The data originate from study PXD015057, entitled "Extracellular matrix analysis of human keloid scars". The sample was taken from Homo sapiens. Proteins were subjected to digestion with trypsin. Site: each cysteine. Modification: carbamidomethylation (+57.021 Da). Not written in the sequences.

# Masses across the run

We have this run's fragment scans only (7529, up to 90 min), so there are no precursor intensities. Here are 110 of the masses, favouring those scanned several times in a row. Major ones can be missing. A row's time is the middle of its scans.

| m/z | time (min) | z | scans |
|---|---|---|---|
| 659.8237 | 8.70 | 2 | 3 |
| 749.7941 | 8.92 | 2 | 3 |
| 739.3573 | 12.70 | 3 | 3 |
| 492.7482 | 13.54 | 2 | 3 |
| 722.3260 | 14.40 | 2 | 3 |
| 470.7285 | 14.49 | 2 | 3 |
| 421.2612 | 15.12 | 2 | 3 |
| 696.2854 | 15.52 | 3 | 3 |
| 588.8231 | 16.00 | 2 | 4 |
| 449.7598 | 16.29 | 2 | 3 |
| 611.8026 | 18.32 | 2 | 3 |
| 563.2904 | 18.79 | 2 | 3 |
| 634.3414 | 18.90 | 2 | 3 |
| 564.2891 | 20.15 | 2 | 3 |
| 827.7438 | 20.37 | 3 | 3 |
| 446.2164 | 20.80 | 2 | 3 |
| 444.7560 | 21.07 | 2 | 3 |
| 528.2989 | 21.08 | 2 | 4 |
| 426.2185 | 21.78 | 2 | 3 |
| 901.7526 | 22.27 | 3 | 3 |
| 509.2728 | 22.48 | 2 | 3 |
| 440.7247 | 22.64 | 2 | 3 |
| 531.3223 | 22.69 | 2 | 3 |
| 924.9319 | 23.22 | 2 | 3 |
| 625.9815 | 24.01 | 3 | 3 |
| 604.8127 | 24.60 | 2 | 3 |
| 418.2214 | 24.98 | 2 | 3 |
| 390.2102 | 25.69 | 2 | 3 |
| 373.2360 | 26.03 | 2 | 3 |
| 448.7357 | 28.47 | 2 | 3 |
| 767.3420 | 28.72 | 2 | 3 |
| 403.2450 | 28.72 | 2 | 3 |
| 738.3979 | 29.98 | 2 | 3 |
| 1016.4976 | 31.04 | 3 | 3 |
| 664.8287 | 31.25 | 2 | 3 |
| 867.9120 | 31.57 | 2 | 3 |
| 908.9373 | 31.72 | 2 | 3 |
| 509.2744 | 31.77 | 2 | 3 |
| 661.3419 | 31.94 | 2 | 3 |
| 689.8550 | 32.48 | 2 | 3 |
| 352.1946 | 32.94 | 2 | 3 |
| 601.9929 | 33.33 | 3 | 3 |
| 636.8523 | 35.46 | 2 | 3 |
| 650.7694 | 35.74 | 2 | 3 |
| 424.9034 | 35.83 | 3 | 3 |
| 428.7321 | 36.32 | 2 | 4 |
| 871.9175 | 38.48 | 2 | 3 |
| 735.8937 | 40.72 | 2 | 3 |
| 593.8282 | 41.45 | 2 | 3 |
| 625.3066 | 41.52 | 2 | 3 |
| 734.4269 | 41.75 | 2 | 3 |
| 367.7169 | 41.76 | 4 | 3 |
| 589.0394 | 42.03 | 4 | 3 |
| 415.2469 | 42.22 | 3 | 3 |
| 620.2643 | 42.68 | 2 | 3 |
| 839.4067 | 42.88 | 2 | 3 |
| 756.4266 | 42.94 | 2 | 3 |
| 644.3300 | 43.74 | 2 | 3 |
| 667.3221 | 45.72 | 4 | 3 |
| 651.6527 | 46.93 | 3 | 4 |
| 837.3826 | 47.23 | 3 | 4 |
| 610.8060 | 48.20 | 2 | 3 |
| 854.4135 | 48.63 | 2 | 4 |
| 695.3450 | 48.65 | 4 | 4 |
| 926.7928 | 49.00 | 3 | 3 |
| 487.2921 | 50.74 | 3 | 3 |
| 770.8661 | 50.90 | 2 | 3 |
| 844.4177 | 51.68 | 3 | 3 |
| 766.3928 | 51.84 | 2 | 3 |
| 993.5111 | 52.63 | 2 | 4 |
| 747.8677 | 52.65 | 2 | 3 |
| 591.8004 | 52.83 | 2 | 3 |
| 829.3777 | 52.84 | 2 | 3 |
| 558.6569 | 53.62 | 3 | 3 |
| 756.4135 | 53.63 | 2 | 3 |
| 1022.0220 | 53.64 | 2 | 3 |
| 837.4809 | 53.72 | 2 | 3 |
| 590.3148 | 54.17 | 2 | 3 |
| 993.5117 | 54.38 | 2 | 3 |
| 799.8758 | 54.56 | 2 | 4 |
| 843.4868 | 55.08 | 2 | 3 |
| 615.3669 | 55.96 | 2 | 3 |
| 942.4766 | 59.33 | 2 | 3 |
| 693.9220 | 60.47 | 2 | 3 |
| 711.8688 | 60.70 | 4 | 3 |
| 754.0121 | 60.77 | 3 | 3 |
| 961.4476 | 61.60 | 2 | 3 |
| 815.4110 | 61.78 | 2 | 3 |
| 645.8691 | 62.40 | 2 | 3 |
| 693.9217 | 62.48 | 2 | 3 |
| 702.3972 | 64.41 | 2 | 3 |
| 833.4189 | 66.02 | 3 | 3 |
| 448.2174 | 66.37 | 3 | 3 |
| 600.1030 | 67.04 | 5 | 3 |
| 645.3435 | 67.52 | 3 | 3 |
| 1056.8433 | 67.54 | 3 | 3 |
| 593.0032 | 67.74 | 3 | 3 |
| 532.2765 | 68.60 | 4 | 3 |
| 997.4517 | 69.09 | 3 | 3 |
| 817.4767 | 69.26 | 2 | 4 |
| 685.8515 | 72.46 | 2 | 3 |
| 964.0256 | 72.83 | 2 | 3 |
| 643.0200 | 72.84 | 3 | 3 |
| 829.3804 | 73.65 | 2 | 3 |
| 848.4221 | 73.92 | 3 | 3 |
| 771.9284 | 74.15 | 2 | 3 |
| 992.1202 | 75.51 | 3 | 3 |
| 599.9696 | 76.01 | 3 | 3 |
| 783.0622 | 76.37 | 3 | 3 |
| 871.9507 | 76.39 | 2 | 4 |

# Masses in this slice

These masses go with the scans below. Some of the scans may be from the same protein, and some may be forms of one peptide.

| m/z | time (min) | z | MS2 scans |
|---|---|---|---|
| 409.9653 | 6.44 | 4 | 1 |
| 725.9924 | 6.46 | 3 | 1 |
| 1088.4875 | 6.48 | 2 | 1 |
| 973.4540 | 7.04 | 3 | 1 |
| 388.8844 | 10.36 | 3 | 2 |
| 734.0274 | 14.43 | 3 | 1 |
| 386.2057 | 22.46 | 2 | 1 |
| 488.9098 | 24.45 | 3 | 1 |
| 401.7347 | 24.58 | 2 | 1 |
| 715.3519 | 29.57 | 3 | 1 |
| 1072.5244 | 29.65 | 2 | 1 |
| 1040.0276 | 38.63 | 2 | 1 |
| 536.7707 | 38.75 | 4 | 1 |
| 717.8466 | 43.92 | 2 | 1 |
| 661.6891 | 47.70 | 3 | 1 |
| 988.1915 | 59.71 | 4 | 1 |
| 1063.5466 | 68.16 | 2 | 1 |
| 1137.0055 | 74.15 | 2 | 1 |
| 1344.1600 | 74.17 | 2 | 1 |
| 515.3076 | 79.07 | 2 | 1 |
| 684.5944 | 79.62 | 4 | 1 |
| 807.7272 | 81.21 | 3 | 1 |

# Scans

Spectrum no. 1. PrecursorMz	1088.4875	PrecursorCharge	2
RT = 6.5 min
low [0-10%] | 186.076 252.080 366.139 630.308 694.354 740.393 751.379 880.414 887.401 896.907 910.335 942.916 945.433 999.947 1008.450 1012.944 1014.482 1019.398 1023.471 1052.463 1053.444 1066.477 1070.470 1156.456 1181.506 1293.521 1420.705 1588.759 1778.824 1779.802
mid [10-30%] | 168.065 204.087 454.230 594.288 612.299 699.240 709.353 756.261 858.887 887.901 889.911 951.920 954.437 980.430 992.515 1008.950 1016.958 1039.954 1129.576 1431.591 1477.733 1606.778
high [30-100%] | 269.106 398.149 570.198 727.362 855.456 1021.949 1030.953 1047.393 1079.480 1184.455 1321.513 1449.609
Ions assigned: b(13) 1449.61, y(8) 727.36, b(20)-H2O++ 1021.95, p-H2O++ 1079.48, b(20)++ 1030.95, b(2) 269.11, b(5) 570.20, b(12) 1321.51, b(11) 1184.46, y(9) 855.46, b(10) 1047.39, b(3) 398.15, b(18)++ 951.92, b(6) 699.24, y(7)-H2O 612.30, y(10) 992.52, y(8)-H2O 709.35, y(15) 1477.73, y(11) 1129.58, b(16)++ 858.89, y(16) 1606.78, y(19)++ 954.44, b(19)++ 980.43, b(7) 756.26, int. PGLGE 454.23, b(17)++ M+1 887.90, b(13)-H2O 1431.59, y(18)++ 889.91, y(14) 1420.71, y(18) 1778.82, a(11) 1156.46, b(17)++ 887.40, a(10) 1019.40, a(12) 1293.52, y(19)-H2O++ 945.43, y(16)-H2O 1588.76, b(9) 910.34, y(7) 630.31, b(18)-H2O++ 942.92, int. PGHHHK 694.35
Best candidate: MHEGDEGPGHHHKPGLGEGTP 99%
From: Protein S100-A9 (S100A9, P06702)

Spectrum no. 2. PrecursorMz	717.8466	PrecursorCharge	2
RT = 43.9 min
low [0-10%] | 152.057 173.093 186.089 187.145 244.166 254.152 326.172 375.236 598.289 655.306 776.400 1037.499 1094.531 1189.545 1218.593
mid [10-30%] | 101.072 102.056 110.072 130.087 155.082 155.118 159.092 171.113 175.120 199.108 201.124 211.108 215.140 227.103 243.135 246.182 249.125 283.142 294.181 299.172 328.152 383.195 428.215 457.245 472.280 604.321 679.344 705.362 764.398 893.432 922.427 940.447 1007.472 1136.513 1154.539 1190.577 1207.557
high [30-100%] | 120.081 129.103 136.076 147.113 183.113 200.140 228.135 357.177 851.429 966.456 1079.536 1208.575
Ions assigned: a(2) 200.14, b(2) 228.14, y(1)-H2O 129.10, F immonium 120.08, Y immonium 136.08, y(1) 147.11, E immonium 102.06, b(2)-NH3 211.11, y(2) 294.18, y(1)-NH3 130.09, b(4) 428.22, y(3) 457.25, y(4) 604.32, y(5) 705.36, b(3) 299.17, y(6) 776.40
Best candidate: LNAENN(deam)ATFYFK picked at isotope +2 55%; or LNAEN(deam)NATFYFK picked at isotope +2 35%
From: Kininogen-1 (KNG1, P01042)

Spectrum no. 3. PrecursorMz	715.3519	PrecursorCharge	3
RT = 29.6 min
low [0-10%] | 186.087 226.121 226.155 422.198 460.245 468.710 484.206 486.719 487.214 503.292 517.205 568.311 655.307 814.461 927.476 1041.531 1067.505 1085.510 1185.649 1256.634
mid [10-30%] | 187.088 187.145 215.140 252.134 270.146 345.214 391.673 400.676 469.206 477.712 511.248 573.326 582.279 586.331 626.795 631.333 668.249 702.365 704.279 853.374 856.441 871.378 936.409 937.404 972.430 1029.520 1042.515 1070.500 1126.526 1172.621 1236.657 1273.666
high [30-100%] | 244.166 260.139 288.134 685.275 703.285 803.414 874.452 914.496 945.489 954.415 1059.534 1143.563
Ions assigned: y(10) 1059.53, y(8) 874.45, y(7) 803.41, b(6) 703.29, b(9)-H2O 954.42, y(9) 945.49, y(2) 244.17, b(6)-H2O 685.28, y(6) 702.37, y(12) 1273.67, y(3) 345.21, b(9)-H2O++ 477.71, b(9) 972.43, y(5) 573.33, y(11) 1172.62, int. PAT-H2O 252.13, b(12)-H2O++ 626.80, y(10)-NH3 1042.52, int. TI-CO 187.15, y(8)-H2O 856.44, int. TI 215.14, b(8) 871.38, b(7)++ 400.68, b(3)++ 187.09, int. PAT 270.15, b(7)-H2O++ 391.67, b(8)-H2O 853.37, b(4)-H2O 484.21, y(10)-H2O 1041.53, int. PATINA 568.31, y(2)-H2O 226.16, y(12)-NH3 1256.63, b(10) 1085.51, int. NA 186.09, y(4) 460.25, y(9)-H2O 927.48, b(9)++ 486.72, b(10)-H2O 1067.51
Best candidate: EDKESNPATINAATELDTPK 99%
From: Tenascin (TNC, P24821)

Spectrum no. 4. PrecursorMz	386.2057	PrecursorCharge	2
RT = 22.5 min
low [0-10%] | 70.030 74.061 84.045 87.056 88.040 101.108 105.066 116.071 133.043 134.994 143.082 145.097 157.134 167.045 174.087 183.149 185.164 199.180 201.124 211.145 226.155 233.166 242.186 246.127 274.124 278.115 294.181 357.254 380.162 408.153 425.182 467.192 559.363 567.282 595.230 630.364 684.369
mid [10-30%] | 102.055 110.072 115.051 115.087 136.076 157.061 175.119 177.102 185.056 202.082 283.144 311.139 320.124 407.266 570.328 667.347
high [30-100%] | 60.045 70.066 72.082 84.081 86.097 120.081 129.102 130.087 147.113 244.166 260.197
Ions assigned: a(1) 60.05, L/I immonium 86.10, P immonium 70.07, b(3) 202.08, y(1) 175.12, y(5) 570.33, y(7)-NH3 667.35, Q-NH3 immonium 84.05, a(3) 174.09, y(7) 684.37
Best candidate: SGGLGQPR 25%
From: Ciliary rootlet coiled-coil protein 2 (CROCC2, H7BZ55), if the peptide is right

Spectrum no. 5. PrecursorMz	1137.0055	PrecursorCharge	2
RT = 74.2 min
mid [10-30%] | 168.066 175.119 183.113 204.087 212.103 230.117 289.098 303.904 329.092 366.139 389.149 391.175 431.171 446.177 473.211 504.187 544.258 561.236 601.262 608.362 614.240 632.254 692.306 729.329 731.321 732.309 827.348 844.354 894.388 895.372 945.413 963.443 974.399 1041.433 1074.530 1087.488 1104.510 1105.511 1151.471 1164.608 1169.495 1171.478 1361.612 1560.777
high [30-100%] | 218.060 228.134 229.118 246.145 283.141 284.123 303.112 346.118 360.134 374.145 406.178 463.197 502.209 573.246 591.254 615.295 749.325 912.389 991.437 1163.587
Ions assigned: y(2)-H2O 228.13, y(2) 246.15, y(2)-NH3 229.12, y(7) 749.33, b(3) 303.11, y(8) 912.39, int. QGC 346.12, b(5) 502.21, b(6) 615.30, int. CAQ 360.13, y(3) 406.18, int. GC 218.06, y(5) 591.25, y(4) 463.20, b(9) 991.44, b(4) 374.15, int. CQ 289.10, y(10)-H2O 1151.47, b(8) 844.35, b(9)-NH3 974.40, y(7)-H2O 731.32, b(12) 1361.61, int. ACAQ 431.17, y(6) 692.31, y(3)-NH3 389.15, b(10) M+1 1105.51, b(10)-NH3 1087.49, b(7) 729.33, b(10) 1104.51, y(9) 1041.43, b(8)-NH3 827.35, y(8)-H2O 894.39, y(10) 1169.50, y(8)-NH3 895.37, y(7)-NH3 732.31, y(4)-NH3 446.18
Best candidate: AACAQLNDFLQEYGTQGCQV 99%
From: Complement C4-B (C4B, P0C0L5) (or a close relative)

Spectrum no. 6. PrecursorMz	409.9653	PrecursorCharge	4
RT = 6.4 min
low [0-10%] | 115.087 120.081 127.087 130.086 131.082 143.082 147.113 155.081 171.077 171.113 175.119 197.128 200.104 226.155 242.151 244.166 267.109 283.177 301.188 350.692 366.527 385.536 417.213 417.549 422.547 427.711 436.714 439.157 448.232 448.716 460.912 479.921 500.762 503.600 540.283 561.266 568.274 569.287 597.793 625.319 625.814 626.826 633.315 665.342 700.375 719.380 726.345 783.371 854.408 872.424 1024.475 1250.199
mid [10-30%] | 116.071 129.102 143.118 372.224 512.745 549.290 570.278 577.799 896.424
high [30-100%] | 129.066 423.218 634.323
Ions assigned: y(13)++ 634.32, y(13)+++ 423.22, b(2) 129.07, int. GL-CO 143.12, y(12)++ 577.80, y(4) 372.22, y(11)++ 549.29, y(1)-H2O 129.10, int. GP 155.08, b(14)++ 633.32, y(13)-NH3++ 625.81, int. P(ox)G 171.08, y(2) 244.17, y(2)-H2O 226.16, y(13)-H2O++ 625.32, int. AA 143.08, int. AA-CO 115.09, int. GP-CO 127.09, y(9) 872.42, y(12)-NH3++ 569.29, int. GL 171.11, y(15)+++ 479.92, y(16)+++ 503.60, y(11)+++ 366.53, y(1) 147.11, b(14)+++ 422.55, int. AGL 242.15, b(3) 200.10, y(3) 301.19, y(14)+++ 460.91, y(9)-H2O 854.41, y(12)+++ 385.54, y(7)++ 350.69, int. P(ox)GPKGD 568.27, y(9)++ 436.71, y(15)++ 719.38, b(7) 540.28, y(3)-H2O 283.18, y(7) 700.38, y(10)++ 500.76, y(1)-NH3 130.09, y(9)-H2O++ 427.71
Best candidate: GAAGLP(ox)GPKGDRGDAGPK 90%
From: Collagen alpha-1(I) chain (COL1A1, P02452)

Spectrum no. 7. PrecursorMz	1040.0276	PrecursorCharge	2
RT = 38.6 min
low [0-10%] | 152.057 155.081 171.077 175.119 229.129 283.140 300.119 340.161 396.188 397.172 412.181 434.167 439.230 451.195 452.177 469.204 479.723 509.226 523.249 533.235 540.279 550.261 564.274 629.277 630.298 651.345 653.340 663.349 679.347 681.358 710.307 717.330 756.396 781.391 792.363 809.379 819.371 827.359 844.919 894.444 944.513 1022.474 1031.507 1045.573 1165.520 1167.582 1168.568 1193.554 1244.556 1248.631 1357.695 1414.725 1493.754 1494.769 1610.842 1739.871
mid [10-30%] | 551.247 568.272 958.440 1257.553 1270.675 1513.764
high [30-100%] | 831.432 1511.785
Ions assigned: y(15) 1511.79, y(8) 831.43, y(12) 1270.68, b(6) 568.27, b(6)-NH3 551.25, b(4) 340.16, int. PGQ 283.14, y(15)++ 756.40, a(6) 540.28, y(16) 1610.84, b(9) 809.38, y(5) 564.27, b(6)-H2O 550.26, b(2) 155.08, y(14) 1414.73, y(9) 944.51, y(10) 1045.57, y(15)-NH3 1494.77, y(13)++ 679.35, b(5) 469.20, b(13) 1248.63, y(15)-H2O 1493.75, b(5)-NH3 452.18, y(1) 175.12, y(13) 1357.70, int. PGQE 412.18, y(17) 1739.87, p-NH3++ 1031.51, b(9)-NH3 792.36, b(5)-H2O 451.20
Best candidate: GPGQEVPGSPQTLPGISSSQR 99%
From: Collagen alpha-1(VII) chain (COL7A1, Q02388)

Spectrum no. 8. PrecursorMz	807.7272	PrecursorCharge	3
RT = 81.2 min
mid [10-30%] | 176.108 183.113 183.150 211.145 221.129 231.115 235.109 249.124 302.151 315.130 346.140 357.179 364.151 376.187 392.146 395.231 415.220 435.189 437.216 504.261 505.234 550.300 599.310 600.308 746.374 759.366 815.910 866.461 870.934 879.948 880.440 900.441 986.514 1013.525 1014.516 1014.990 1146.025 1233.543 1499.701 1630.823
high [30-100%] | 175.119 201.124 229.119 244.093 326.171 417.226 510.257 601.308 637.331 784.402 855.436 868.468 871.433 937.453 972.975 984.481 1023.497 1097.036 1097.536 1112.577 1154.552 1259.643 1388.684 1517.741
Ions assigned: y(8) 984.48, b(2) 229.12, y(12) 1517.74, y(16)++ 972.98, y(7) 855.44, y(9) 1112.58, y(18)++ M+1 1097.54, y(17)++ 1023.50, y(10) 1259.64, a(2) 201.12, y(6) 784.40, y(11) 1388.68, y(15)++ 937.45, y(1) 175.12, y(19)++ 1154.55, y(5) 637.33, y(18)++ 1097.04, int. DQ 244.09, y(14)-NH3++ 871.43, int. ADQ 315.13, y(13) 1630.82, y(13)++ 815.91, int. FS 235.11, int. FT-CO 221.13, int. FT 249.12, y(3) 437.22, b(3) 376.19, y(14)++ 879.95, int. DFT 364.15, y(4) 550.30, int. DFT-H2O 346.14, y(12)++ 759.37, y(19)-NH3++ 1146.03, int. DQI 357.18, y(17)-NH3++ 1014.99, int. FT-H2O 231.12, int. DFTA 435.19, y(14)-H2O++ 870.93
Best candidate: IDFTADQIEEFKEAFSLFDR 99%
From: Myosin light chain 4 (MYL4, P12829)

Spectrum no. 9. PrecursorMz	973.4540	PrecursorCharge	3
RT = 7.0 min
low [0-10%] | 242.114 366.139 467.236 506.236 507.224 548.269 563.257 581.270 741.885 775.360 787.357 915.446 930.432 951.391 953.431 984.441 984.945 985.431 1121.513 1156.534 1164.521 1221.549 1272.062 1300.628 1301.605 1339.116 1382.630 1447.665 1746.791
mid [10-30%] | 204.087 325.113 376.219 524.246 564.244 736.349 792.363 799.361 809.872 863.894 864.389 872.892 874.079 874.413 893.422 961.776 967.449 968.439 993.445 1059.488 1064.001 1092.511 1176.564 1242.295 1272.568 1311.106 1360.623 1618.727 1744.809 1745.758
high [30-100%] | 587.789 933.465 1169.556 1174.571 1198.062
Ions assigned: y(13) 1174.57, y(10) 933.47, y(26)++ 1169.56, y(27)++ 1198.06, y(13)++ 587.79, y(23)++ 1064.00, y(4) 376.22, p-H2O+++ 967.45, b(6) 524.25, b(20)++ 872.89, b(20) 1744.81, b(10) 792.36, b(23)++ 993.45, b(20)-NH3++ 864.39, b(17)++ 736.35, y(18) 1618.73, b(29)++ M+1 1272.57, y(18)++ 809.87, b(20)-H2O++ 863.89, y(15) 1360.62, b(19)-H2O++ 799.36, b(13) 1059.49, y(24)++ 1092.51, b(7)-NH3 564.24, b(6)-NH3 507.22, y(31)++ 1382.63, y(30)++ 1339.12, y(6) 548.27, y(10)++ 467.24, b(7) 581.27, b(15) 1300.63, y(16) 1447.67, b(12)-NH3 985.43, b(6)-H2O 506.24, b(7)-H2O 563.26, y(20)++ 930.43, b(23)-NH3++ 984.95, b(3) 242.11, b(29)++ 1272.06, y(10)-H2O 915.45, b(12)-H2O 984.44, y(29)-H2O++ 1301.61
Best candidate: GPSGPQGPGGPP(ox)GP(ox)KGNSGEP(ox)GAP(ox)GSKGDTGAK 35%
From: Collagen alpha-1(I) chain (COL1A1, P02452), if the peptide is right

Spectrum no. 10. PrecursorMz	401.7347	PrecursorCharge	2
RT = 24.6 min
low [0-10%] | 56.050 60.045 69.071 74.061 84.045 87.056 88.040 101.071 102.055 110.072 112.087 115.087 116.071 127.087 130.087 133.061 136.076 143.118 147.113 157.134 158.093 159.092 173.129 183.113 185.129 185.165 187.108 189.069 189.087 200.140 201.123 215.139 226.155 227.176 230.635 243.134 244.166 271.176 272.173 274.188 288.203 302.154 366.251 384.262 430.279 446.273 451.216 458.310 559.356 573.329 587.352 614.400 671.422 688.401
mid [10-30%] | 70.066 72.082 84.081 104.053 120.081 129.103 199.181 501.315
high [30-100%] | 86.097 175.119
Ions assigned: L/I immonium 86.10, y(1) 175.12, V immonium 72.08, M immonium 104.05, y(5) 501.32, y(7) 671.42, b(2) 189.07, y(4) 430.28, y(1)-NH3 158.09, int. IA-CO 157.13, R-NH3 immonium 112.09, b(3) 302.15, y(2) 274.19, int. IA 185.13, y(6) 614.40
Best candidate: MGIAGVVR 99%
From: Probable carboxypeptidase X1 (CPXM1, Q96SM3)

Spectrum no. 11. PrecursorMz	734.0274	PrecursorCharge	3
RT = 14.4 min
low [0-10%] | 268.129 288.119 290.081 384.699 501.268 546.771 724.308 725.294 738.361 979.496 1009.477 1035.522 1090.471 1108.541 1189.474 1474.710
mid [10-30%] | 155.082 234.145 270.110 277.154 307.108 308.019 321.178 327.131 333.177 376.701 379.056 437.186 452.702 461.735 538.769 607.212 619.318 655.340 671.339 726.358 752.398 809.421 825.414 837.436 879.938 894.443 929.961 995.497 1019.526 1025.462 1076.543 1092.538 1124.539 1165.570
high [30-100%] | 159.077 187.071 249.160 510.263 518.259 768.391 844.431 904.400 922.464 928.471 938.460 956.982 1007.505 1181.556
Ions assigned: y(20)++ 928.47, y(10) 922.46, y(11)++ 510.26, y(21)++ 956.98, b(2) 187.07, b(13) 1181.56, y(22)++ 1007.51, y(8) 768.39, y(18)++ 844.43, a(2) 159.08, y(11) 1019.53, y(12) 1076.54, b(11) 1025.46, y(9) 825.41, int. GP 155.08, b(4)-H2O 327.13, y(19)++ 879.94, y(10)++ 461.74, b(12) 1124.54, y(7) 671.34, b(8) 726.36, y(12)++ 538.77, b(3)-H2O 270.11, y(3) 333.18, int. GPP(ox) 268.13, b(3) 288.12, y(5) 501.27, y(16) 1474.71, y(8)++ 384.70
Best candidate: GETGPAGRP(ox)GEVGPPGPP(ox)GPAGEK 55%; or GETGPAGRP(ox)GEVGPP(ox)GPPGPAGEK 15%
From: Collagen alpha-1(I) chain (COL1A1, P02452), if the peptide is right

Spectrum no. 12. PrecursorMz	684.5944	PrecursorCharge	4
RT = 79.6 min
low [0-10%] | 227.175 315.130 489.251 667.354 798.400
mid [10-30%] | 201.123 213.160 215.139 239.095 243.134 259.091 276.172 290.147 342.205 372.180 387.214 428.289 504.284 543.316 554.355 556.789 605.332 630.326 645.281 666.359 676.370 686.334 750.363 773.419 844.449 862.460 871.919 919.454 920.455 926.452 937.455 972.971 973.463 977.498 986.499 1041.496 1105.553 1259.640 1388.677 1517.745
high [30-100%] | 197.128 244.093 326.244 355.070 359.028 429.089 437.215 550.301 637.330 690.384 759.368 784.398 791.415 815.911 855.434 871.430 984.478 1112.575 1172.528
Against scan 8, the neutral mass is about 314.19 Da heavier. The peaks in common include that scan's y(9), y(10), y(11), y(12), y(12)++, y(13)++, y(15)++ and y(16)++. Shifted by that mass: scan 8's b(2) to 543.32 (b(5) here), b(3) to 690.38 (b(6) here).
Ions assigned: y(8) 984.48, y(5) 637.33, y(7) 855.43, y(6) 784.40, y(12)++ 759.37, y(3) 437.22, y(9) 1112.58, b(6) 690.38, y(13)++ 815.91, int. DQ 244.09, y(14)-NH3++ 871.43, y(4) 550.30, b(10) 1105.55, y(12)-H2O++ 750.36, y(10) 1259.64, b(5) 543.32, y(10)++ 630.33, y(15)++ 937.46, b(18)-NH3++ 1041.50, int. FK 276.17, b(9) 977.50, int. EE 259.09, b(7)-H2O 773.42, b(8) 862.46, y(9)++ 556.79, y(11)-NH3++ 686.33, y(12) 1517.75, b(4) 428.29, int. IE 243.13, int. KIDF 504.28, b(8)-H2O 844.45, int. SL 201.12, y(16)++ 972.97, y(2) 290.15, b(7)-H2O++ 387.21, y(11) 1388.68, int. IEE 372.18, int. IE-CO 215.14, int. ADQ 315.13, b(9)++ 489.25
Best candidate: SVKIDFTADQIEEFKEAFSLFDR 99%
From: Myosin light chain 4 (MYL4, P12829)

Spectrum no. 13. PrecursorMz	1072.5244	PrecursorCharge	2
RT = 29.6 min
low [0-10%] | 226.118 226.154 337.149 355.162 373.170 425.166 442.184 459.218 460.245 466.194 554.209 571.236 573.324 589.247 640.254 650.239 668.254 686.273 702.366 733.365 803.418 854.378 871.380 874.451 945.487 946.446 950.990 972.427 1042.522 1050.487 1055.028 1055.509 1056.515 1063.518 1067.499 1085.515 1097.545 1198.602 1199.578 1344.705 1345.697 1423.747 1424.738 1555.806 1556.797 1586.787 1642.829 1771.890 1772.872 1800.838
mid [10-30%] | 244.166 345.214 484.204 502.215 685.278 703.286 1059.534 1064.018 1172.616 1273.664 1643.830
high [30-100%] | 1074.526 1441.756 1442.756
Same neutral mass as scan 3, in a different charge state and at about the same time. Shared peaks include that scan's y(5), y(6), y(7), y(8), y(9), y(10), y(11) and y(12).
Ions assigned: y(14) M+1 1442.76, y(14) 1441.76, y(2) 244.17, y(10) 1059.53, p-NH3++ 1064.02, b(6) 703.29, b(4)-H2O 484.20, b(4) 502.22, y(11) 1172.62, y(12) 1273.66, y(16) M+1 1643.83, y(3) 345.21, b(6)-H2O 685.28, y(15) M+1 1556.80, b(5)-H2O 571.24, b(5) 589.25, y(8) 874.45, y(7) 803.42, y(9) 945.49, y(16) 1642.83, y(14)-NH3 1424.74, y(15) 1555.81, y(5) 573.32, y(13) M+1 1345.70, y(13) 1344.71, y(14)-H2O 1423.75, p-H2O++ 1063.52, y(4) 460.25, b(3) 373.17, y(6) 702.37, b(3)-H2O 355.16, b(10) 1085.52, b(10)-H2O 1067.50, y(2)-H2O 226.15, y(17) 1771.89, b(9) 972.43, b(8) 871.38, int. KESN 459.22
Best candidate: EDKESNPATINAATELDTPK 99%
From: Tenascin (TNC, P24821)

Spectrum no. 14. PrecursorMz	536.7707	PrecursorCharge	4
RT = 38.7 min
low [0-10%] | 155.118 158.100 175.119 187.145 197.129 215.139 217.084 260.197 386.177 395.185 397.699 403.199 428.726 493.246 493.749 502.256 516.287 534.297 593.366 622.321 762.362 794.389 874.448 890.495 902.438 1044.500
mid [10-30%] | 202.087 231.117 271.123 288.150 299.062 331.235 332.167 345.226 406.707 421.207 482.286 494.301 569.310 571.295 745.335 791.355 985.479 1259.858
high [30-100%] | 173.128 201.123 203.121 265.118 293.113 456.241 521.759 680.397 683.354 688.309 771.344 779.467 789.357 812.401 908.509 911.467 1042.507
Ions assigned: b(7) 789.36, y(7) 812.40, b(6) 688.31, int. TV-CO 173.13, y(9) 1042.51, y(8) 911.47, y(9)++ 521.76, int. VM-CO 203.12, b(7)-H2O 771.34, int. TV 201.12, y(6) 683.35, y(8)++ 456.24, int. VM 231.12, b(2)-NH3 271.12, y(4) 482.29, y(3) 345.23, y(7)++ 406.71, b(18)++ 985.48, int. TVM 332.17, b(2) 288.15, y(10)++ 571.30, y(5) 569.31, y(7)-H2O++ 397.70, a(8) 874.45, b(8) 902.44, y(1) 175.12, int. TI-CO 187.15, y(7)-H2O 794.39, b(9)++ 502.26, b(7)-H2O++ 386.18, b(7)++ 395.19, b(9)-H2O++ M+1 493.75, int. TI 215.14, b(9)-H2O++ 493.25, int. TD 217.08, int. TI-H2O 197.13
Best candidate: MRPSTDTITVMVENSHGLR 99%
From: Complement C4-B (C4B, P0C0L5) (or a close relative)
Likely co-fragmented peptide: YEVSVYALK/2 at m/z 536.29, with y(2) 260.20, b(2) 293.11, y(3) 331.24, y(4) 494.30, y(5) 593.37, y(6) 680.40, y(7) 779.47, y(8) 908.51

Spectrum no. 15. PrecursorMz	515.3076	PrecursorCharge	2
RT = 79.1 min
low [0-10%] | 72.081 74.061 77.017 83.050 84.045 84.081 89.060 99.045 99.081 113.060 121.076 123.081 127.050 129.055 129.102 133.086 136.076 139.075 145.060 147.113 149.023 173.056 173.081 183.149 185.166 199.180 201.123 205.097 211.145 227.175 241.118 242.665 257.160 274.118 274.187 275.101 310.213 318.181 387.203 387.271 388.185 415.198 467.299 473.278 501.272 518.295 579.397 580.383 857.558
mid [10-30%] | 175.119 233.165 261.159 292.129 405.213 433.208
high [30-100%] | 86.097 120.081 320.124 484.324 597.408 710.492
Ions assigned: b(4) 484.32, b(5) 597.41, L/I immonium 86.10, y(1) 175.12, y(3) 433.21, b(4)-NH3 467.30, b(4)++ 242.67, y(3)-H2O 415.20, b(5)-NH3 580.38, b(5)-H2O 579.40, K-NH3 immonium 84.08, E-H2O immonium 84.05
Best candidate: NIKKLEER 50%
From: Guanine nucleotide exchange factor DBS (MCF2L, O15068), if the peptide is right

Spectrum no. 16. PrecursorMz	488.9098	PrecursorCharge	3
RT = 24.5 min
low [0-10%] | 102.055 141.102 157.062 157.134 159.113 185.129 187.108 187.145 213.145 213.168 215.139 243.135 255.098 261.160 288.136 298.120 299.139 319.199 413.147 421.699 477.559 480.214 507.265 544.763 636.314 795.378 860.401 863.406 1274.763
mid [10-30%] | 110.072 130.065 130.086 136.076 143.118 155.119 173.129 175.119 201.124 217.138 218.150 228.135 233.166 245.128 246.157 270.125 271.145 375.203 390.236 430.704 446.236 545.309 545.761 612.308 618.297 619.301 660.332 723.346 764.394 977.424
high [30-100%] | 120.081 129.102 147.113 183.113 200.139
Ions assigned: a(2) 200.14, y(11)++ 619.30, b(6)-H2O 612.31, y(1) 175.12, b(2) 228.14, y(2) 246.16
Best candidate: NLLTMGVDIDM(ox)AR 35%; or NLLTM(ox)GVDIDMAR 20%
From: Transcription termination factor 1, mitochondrial (MTERF1, Q99551), if the peptide is right

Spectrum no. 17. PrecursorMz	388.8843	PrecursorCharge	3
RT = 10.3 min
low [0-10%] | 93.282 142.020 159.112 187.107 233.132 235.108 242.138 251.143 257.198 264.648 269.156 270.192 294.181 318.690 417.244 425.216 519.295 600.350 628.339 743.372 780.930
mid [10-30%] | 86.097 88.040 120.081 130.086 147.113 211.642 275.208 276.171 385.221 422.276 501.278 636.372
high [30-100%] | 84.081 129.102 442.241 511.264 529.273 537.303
Ions assigned: y(1)-H2O 129.10, b(5) 529.27, y(4) 537.30, K-NH3 immonium 84.08, b(5)-H2O 511.26, b(4) 442.24, y(3) 422.28, a(5) 501.28, y(2) 275.21, y(3)++ 211.64, b(3) 385.22, L/I immonium 86.10, F immonium 120.08, y(1) 147.11, int. FK 276.17, D immonium 88.04, y(1)-NH3 130.09, y(5) 636.37, b(7) 743.37, y(4)++ 269.16, b(6) 628.34, int. SV-CO 159.11, y(2)-H2O 257.20, b(2) 270.19, int. SV 187.11, a(6) 600.35, b(4)-NH3 425.22, y(4)-H2O 519.30, y(5)++ 318.69
Best candidate: RLDGSVDFKK 99%
From: Fibrinogen gamma chain (FGG, P02679)

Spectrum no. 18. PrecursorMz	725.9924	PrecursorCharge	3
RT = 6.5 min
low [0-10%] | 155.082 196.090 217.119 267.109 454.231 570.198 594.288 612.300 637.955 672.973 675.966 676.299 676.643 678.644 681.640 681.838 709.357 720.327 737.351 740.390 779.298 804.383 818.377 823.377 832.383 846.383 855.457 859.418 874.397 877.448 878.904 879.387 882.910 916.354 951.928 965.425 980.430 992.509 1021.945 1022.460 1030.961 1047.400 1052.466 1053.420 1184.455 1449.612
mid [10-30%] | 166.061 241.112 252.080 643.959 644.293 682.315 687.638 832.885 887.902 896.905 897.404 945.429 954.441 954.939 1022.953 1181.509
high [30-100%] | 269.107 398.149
The same neutral mass as scan 1, at another charge and at about the same time. Shared peaks include scan 1's b(11), b(13), b(18)++, b(19)++, b(20)++, y(9), y(10) and y(19)++.
Ions assigned: b(2) 269.11, b(3) 398.15, y(19)++ M+1 954.94, a(2) 241.11, y(19)++ 954.44, y(20)+++ 682.32, y(19)-H2O++ 945.43, y(2) 217.12, b(5) 570.20, b(20)-H2O++ 1021.95, b(10) 1047.40, b(20)++ 1030.96, y(7)-H2O 612.30, b(13) 1449.61, y(8)-H2O 709.36, y(10) 992.51, int. HE 267.11, b(19)++ 980.43, int. GP 155.08, int. PGLGE 454.23, y(9) 855.46, b(11) 1184.46, b(18)++ 951.93
Best candidate: MHEGDEGPGHHHKPGLGEGTP 99%
From: Protein S100-A9 (S100A9, P06702)

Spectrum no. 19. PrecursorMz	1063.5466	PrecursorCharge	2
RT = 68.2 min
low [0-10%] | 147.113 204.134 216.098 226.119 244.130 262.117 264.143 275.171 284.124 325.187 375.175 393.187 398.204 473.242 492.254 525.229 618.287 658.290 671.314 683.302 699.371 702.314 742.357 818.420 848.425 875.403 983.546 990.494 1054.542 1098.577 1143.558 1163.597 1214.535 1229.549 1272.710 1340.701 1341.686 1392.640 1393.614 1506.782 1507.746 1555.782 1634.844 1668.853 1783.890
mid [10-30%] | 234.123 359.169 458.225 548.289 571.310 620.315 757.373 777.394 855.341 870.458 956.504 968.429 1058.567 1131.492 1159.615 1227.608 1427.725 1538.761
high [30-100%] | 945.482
Ions assigned: b(4) 458.23, b(5) 571.31, b(11)-NH3++ 620.32, y(13)++ 777.39, b(6) 699.37, b(10) 1143.56, b(13) 1506.78, b(3)-H2O 325.19, y(2)-H2O 244.13, b(14) 1634.84, y(1) 147.11
Best candidate: VDKDLQSLEDILHQVEN(deam)K picked at isotope +2 60%; or VDKDLQSLEDILHQ(deam)VENK picked at isotope +2 15%
From: Fibrinogen gamma chain (FGG, P02679), if the peptide is right

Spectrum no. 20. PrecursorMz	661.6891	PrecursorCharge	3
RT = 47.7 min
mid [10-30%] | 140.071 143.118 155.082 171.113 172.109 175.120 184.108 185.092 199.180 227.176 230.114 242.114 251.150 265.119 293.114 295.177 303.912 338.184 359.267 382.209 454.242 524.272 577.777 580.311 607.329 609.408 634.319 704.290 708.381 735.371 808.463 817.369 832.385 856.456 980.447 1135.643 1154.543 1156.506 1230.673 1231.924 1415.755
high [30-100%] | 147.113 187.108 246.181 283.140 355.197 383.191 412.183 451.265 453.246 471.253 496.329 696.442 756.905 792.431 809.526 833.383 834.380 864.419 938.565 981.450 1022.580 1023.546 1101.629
Ions assigned: b(5)-H2O 453.25, y(6) 696.44, int. PGQ 283.14, y(13)++ 756.91, y(9) 1101.63, y(8) 938.57, y(7) 809.53, b(4)-NH3 383.19, int. PGQE 412.18, b(9)-H2O 864.42, y(4) 496.33, int. ISLH 451.27, y(1) 147.11, y(14)++ 792.43, b(5) 471.25, y(2) 246.18, b(8)-H2O 735.37, y(10) 1230.67, b(4)-H2O 382.21, int. PGQEYE 704.29, y(5) 609.41, int. PG 155.08, y(12) 1415.76, y(3) 359.27, int. GL-CO 143.12, b(7)-H2O 607.33, int. GL 171.11, y(12)++ 708.38, int. SLH 338.18, b(2) 230.11, int. EY-CO 265.12, int. EY 293.11, int. LH 251.15
Best candidate: QTGLAPGQEYEISLHIVK 99%
From: Tenascin (TNC, P24821)

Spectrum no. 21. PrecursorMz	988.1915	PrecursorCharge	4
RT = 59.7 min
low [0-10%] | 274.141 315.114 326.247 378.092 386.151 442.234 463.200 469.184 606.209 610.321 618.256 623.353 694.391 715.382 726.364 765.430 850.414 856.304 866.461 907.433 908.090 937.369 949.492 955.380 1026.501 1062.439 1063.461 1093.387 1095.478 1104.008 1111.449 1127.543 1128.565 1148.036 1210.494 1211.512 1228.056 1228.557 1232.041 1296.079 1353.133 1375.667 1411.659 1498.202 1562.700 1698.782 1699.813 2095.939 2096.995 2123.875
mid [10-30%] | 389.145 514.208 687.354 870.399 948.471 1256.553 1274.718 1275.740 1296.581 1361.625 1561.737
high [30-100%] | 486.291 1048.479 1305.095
Ions assigned: y(23)++ 1305.10, y(18)++ 1048.48, y(4) 486.29, y(23)+++ 870.40, y(23)-NH3++ 1296.58, int. PGCAQ 514.21, y(24)++ 1361.63, y(22)++ 1256.55, b(3) 389.15, y(14) 1561.74, y(18) 2095.94, y(10) 1127.54, y(9) 1026.50, y(5) 623.35, y(21)++ M+1 1228.56, b(11)-H2O 1210.49, y(24)+++ 908.09, y(23)-H2O++ 1296.08, int. SVS 274.14, b(8)-H2O 937.37, y(19)-NH3++ 1104.01, b(7) 856.30, y(8) 866.46, y(27)++ 1498.20, b(8) 955.38, int. PGC 315.11, int. PGCA 386.15, int. CGC 378.09, y(12) 1375.67, y(7) 765.43, y(24)-NH3++ 1353.13, y(6) 694.39, y(21)++ 1228.06, y(20)++ 1148.04, y(15) 1698.78, b(5) 606.21
Best candidate: DLCGCYSVSSVLPGCAQPWNHGETFTCTAAHPELK 99%
From: Immunoglobulin alpha-2 heavy chain (P0DOX2) (or a close relative)

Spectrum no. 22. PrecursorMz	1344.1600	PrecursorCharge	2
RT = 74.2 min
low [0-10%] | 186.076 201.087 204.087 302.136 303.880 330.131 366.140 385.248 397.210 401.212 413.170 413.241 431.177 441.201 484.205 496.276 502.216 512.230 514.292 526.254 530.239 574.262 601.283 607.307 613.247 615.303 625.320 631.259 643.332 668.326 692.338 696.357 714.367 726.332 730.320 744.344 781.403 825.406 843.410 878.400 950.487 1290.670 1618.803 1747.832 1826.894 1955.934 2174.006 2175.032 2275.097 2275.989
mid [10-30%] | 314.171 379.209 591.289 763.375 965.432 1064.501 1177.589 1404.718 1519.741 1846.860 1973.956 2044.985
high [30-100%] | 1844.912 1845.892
Ions assigned: y(17) 1844.91, y(9) 965.43, y(5) 591.29, y(3) 379.21, y(7) 763.38, b(3) 314.17, y(10) 1064.50, y(19) 2044.99, y(14) 1519.74, y(11) 1177.59, y(18) 1973.96, y(13) 1404.72, b(2) 201.09, b(7) 714.37, y(6) 692.34, y(21) 2275.10, y(15) 1618.80, b(6)-H2O 625.32, b(4) 413.24, int. TEA 302.14, b(8) 843.41, b(6) 643.33, y(8) 878.40, y(17)-H2O 1826.89, b(7)-H2O 696.36, b(5) 514.29, int. PEVDNL 668.33, y(18)-H2O 1955.93, y(12) 1290.67, b(8)-H2O 825.41, int. TEAE 431.18, b(5)-H2O 496.28, y(20) 2174.01, y(16) 1747.83, int. EAE 330.13, int. PEVD 441.20, y(5)-NH3 574.26, a(4) 385.25
Best candidate: AEIVTEAEPEVDNLLVSDATPDGFR 99%
From: Tenascin (TNC, P24821)

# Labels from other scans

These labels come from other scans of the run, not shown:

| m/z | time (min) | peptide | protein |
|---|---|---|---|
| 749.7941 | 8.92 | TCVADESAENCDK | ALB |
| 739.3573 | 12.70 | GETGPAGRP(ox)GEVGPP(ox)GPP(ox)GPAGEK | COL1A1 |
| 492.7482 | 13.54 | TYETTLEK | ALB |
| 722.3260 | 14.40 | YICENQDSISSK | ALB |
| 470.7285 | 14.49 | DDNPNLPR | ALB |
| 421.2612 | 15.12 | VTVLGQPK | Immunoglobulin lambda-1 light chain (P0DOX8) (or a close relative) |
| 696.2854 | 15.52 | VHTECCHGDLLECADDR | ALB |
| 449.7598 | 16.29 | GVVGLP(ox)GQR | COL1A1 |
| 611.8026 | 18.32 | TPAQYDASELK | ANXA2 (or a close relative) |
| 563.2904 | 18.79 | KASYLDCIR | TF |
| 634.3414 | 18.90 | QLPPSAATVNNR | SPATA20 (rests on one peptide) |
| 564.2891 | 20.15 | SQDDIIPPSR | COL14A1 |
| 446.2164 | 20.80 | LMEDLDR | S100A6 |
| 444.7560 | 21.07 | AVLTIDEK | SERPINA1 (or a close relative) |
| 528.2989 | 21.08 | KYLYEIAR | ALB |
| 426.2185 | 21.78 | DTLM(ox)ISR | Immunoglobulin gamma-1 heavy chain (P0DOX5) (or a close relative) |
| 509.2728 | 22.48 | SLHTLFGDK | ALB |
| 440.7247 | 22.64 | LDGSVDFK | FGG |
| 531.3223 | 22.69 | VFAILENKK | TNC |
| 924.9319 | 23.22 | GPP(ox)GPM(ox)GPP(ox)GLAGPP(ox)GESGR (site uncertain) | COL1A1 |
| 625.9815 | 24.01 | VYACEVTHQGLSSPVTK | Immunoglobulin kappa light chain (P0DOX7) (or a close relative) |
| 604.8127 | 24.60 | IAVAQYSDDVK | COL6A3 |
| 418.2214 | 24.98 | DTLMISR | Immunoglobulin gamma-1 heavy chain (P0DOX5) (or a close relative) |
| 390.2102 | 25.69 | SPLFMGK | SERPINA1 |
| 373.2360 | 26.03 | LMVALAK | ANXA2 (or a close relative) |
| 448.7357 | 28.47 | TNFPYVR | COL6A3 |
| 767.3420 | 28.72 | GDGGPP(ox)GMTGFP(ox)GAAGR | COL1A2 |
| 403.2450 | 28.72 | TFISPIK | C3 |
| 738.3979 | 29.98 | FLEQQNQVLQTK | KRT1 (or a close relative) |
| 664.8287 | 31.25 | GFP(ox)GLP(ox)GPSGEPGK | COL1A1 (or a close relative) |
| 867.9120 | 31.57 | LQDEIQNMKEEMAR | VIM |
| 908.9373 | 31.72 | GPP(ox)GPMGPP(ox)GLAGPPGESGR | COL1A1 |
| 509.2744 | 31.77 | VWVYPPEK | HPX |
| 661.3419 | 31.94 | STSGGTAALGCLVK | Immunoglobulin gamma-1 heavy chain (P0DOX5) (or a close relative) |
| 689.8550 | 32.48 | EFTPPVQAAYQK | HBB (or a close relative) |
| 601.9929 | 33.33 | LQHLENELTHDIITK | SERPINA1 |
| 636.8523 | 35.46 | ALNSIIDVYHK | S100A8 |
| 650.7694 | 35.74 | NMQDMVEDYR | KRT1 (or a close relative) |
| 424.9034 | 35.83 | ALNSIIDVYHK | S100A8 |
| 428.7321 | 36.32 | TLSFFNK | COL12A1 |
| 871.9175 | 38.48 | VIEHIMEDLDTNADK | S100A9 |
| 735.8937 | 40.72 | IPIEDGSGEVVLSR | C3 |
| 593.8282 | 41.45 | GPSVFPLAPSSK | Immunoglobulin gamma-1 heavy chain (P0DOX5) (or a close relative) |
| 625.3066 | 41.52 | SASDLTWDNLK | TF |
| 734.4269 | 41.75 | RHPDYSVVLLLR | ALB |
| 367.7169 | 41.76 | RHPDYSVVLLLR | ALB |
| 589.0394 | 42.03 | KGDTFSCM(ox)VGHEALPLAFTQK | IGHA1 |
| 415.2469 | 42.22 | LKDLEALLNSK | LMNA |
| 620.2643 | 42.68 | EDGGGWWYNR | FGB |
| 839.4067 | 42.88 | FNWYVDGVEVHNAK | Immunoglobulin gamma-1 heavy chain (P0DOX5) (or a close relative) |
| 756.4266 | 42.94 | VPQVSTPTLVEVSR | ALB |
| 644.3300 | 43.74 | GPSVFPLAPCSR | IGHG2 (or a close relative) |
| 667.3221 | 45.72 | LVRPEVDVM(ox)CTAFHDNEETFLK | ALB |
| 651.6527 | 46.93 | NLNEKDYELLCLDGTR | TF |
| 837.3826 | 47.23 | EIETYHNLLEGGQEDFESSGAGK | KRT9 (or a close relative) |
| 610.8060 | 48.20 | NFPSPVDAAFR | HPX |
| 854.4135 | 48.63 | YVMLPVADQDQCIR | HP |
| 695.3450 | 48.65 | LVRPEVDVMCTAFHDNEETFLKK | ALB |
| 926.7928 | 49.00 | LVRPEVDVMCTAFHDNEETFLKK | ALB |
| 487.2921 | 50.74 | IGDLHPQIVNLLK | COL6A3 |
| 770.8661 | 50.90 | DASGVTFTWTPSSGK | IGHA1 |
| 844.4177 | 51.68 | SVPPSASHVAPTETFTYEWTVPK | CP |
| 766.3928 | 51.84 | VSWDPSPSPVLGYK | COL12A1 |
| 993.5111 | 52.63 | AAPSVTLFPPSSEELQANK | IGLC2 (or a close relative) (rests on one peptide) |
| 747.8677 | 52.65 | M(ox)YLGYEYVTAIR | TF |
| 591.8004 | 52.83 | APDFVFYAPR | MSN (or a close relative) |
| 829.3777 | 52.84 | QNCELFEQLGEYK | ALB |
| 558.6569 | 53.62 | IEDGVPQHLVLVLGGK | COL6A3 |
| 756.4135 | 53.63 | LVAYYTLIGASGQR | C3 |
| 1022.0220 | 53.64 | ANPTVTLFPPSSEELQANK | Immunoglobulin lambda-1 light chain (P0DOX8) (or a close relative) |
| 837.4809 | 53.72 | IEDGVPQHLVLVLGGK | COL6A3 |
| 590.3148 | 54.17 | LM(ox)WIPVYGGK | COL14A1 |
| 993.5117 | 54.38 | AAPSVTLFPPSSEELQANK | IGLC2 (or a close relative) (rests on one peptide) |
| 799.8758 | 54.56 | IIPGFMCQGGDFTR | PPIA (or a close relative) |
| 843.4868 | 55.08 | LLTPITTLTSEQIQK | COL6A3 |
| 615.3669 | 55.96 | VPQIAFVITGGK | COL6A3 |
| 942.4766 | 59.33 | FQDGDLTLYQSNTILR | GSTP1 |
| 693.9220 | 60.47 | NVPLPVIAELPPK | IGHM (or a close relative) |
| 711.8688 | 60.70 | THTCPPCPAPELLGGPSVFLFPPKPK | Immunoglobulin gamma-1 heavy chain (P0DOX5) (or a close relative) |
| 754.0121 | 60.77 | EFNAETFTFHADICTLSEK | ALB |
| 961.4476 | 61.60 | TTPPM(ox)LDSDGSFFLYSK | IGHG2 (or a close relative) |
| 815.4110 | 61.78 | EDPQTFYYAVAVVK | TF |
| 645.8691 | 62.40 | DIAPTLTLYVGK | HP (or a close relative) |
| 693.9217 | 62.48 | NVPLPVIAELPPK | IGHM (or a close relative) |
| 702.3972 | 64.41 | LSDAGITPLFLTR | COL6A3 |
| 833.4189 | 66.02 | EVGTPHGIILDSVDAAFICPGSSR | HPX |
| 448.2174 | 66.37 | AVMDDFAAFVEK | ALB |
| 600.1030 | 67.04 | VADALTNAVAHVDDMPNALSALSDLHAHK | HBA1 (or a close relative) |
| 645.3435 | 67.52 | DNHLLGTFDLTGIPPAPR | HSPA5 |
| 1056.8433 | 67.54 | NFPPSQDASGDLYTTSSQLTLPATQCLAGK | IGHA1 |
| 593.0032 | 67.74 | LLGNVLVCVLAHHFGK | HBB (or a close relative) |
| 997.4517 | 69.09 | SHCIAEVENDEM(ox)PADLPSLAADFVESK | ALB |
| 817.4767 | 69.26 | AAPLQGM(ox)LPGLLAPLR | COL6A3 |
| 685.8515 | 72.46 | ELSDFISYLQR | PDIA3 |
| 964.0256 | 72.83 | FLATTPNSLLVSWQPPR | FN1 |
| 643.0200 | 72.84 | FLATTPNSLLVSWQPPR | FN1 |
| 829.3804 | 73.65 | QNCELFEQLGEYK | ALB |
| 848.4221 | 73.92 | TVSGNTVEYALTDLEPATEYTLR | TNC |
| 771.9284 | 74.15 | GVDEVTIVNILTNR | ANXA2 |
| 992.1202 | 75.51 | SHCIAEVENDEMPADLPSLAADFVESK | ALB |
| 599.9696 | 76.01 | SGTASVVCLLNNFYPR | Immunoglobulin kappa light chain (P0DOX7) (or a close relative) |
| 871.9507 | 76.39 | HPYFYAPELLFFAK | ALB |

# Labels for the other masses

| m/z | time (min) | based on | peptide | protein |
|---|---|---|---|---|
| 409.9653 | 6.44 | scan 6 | GAAGLP(ox)GPKGDRGDAGPK | COL1A1 |
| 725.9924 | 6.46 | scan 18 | MHEGDEGPGHHHKPGLGEGTP | S100A9 |
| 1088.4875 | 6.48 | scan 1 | MHEGDEGPGHHHKPGLGEGTP | S100A9 |
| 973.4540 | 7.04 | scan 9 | GPSGPQGPGGPP(ox)GP(ox)KGNSGEP(ox)GAP(ox)GSKGDTGAK (only a guess) | COL1A1, if the peptide is right |
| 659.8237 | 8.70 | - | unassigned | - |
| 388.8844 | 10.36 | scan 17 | RLDGSVDFKK | FGG |
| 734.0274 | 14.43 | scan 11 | GETGPAGRP(ox)GEVGPPGPP(ox)GPAGEK (uncertain) | COL1A1, if the peptide is right |
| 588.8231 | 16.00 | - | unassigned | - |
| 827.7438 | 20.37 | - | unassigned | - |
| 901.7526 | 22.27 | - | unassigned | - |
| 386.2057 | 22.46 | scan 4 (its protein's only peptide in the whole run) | SGGLGQPR (only a guess) | CROCC2, if the peptide is right (rests on one peptide) |
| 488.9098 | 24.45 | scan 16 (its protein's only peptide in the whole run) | NLLTMGVDIDM(ox)AR (only a guess) | MTERF1, if the peptide is right (rests on one peptide) |
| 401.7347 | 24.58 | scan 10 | MGIAGVVR | CPXM1 |
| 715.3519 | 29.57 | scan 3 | EDKESNPATINAATELDTPK | TNC |
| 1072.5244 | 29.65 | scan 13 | EDKESNPATINAATELDTPK | TNC |
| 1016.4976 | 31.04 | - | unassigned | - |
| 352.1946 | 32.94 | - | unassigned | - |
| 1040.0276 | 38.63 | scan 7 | GPGQEVPGSPQTLPGISSSQR | COL7A1 |
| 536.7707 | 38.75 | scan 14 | MRPSTDTITVMVENSHGLR | C4B (or a close relative) |
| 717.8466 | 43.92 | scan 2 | LNAENN(deam)ATFYFK picked at isotope +2 (uncertain) | KNG1 |
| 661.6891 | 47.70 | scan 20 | QTGLAPGQEYEISLHIVK | TNC |
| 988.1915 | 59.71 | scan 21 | DLCGCYSVSSVLPGCAQPWNHGETFTCTAAHPELK | Immunoglobulin alpha-2 heavy chain (P0DOX2) (or a close relative) |
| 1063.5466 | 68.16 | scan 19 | VDKDLQSLEDILHQVEN(deam)K picked at isotope +2 (uncertain) | FGG, if the peptide is right |
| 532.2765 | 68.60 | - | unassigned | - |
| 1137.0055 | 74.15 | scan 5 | AACAQLNDFLQEYGTQGCQV | C4B (or a close relative) |
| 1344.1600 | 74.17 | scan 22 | AEIVTEAEPEVDNLLVSDATPDGFR | TNC |
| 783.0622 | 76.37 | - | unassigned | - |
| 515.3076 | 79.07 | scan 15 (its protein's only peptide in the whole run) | NIKKLEER (only a guess) | MCF2L, if the peptide is right (rests on one peptide) |
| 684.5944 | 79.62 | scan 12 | SVKIDFTADQIEEFKEAFSLFDR | MYL4 |
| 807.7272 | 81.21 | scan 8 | IDFTADQIEEFKEAFSLFDR | MYL4 |

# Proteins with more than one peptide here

- Scans 3, 13, 20 and 22: 3 peptides of Tenascin (TNC, P24821). These scans cover residues 770-787, 970-989 and 1613-1637 of its 2201 residues.
- Scans 5 and 14: 2 peptides of Complement C4-B (C4B, P0C0L5). These scans cover residues 167-185 and 1725-1744 of its 1744 residues. Each could also come from a close relative.
- Scans 8 and 12: 2 peptides of Myosin light chain 4 (MYL4, P12829). These scans cover residues 43-65 of its 197 residues.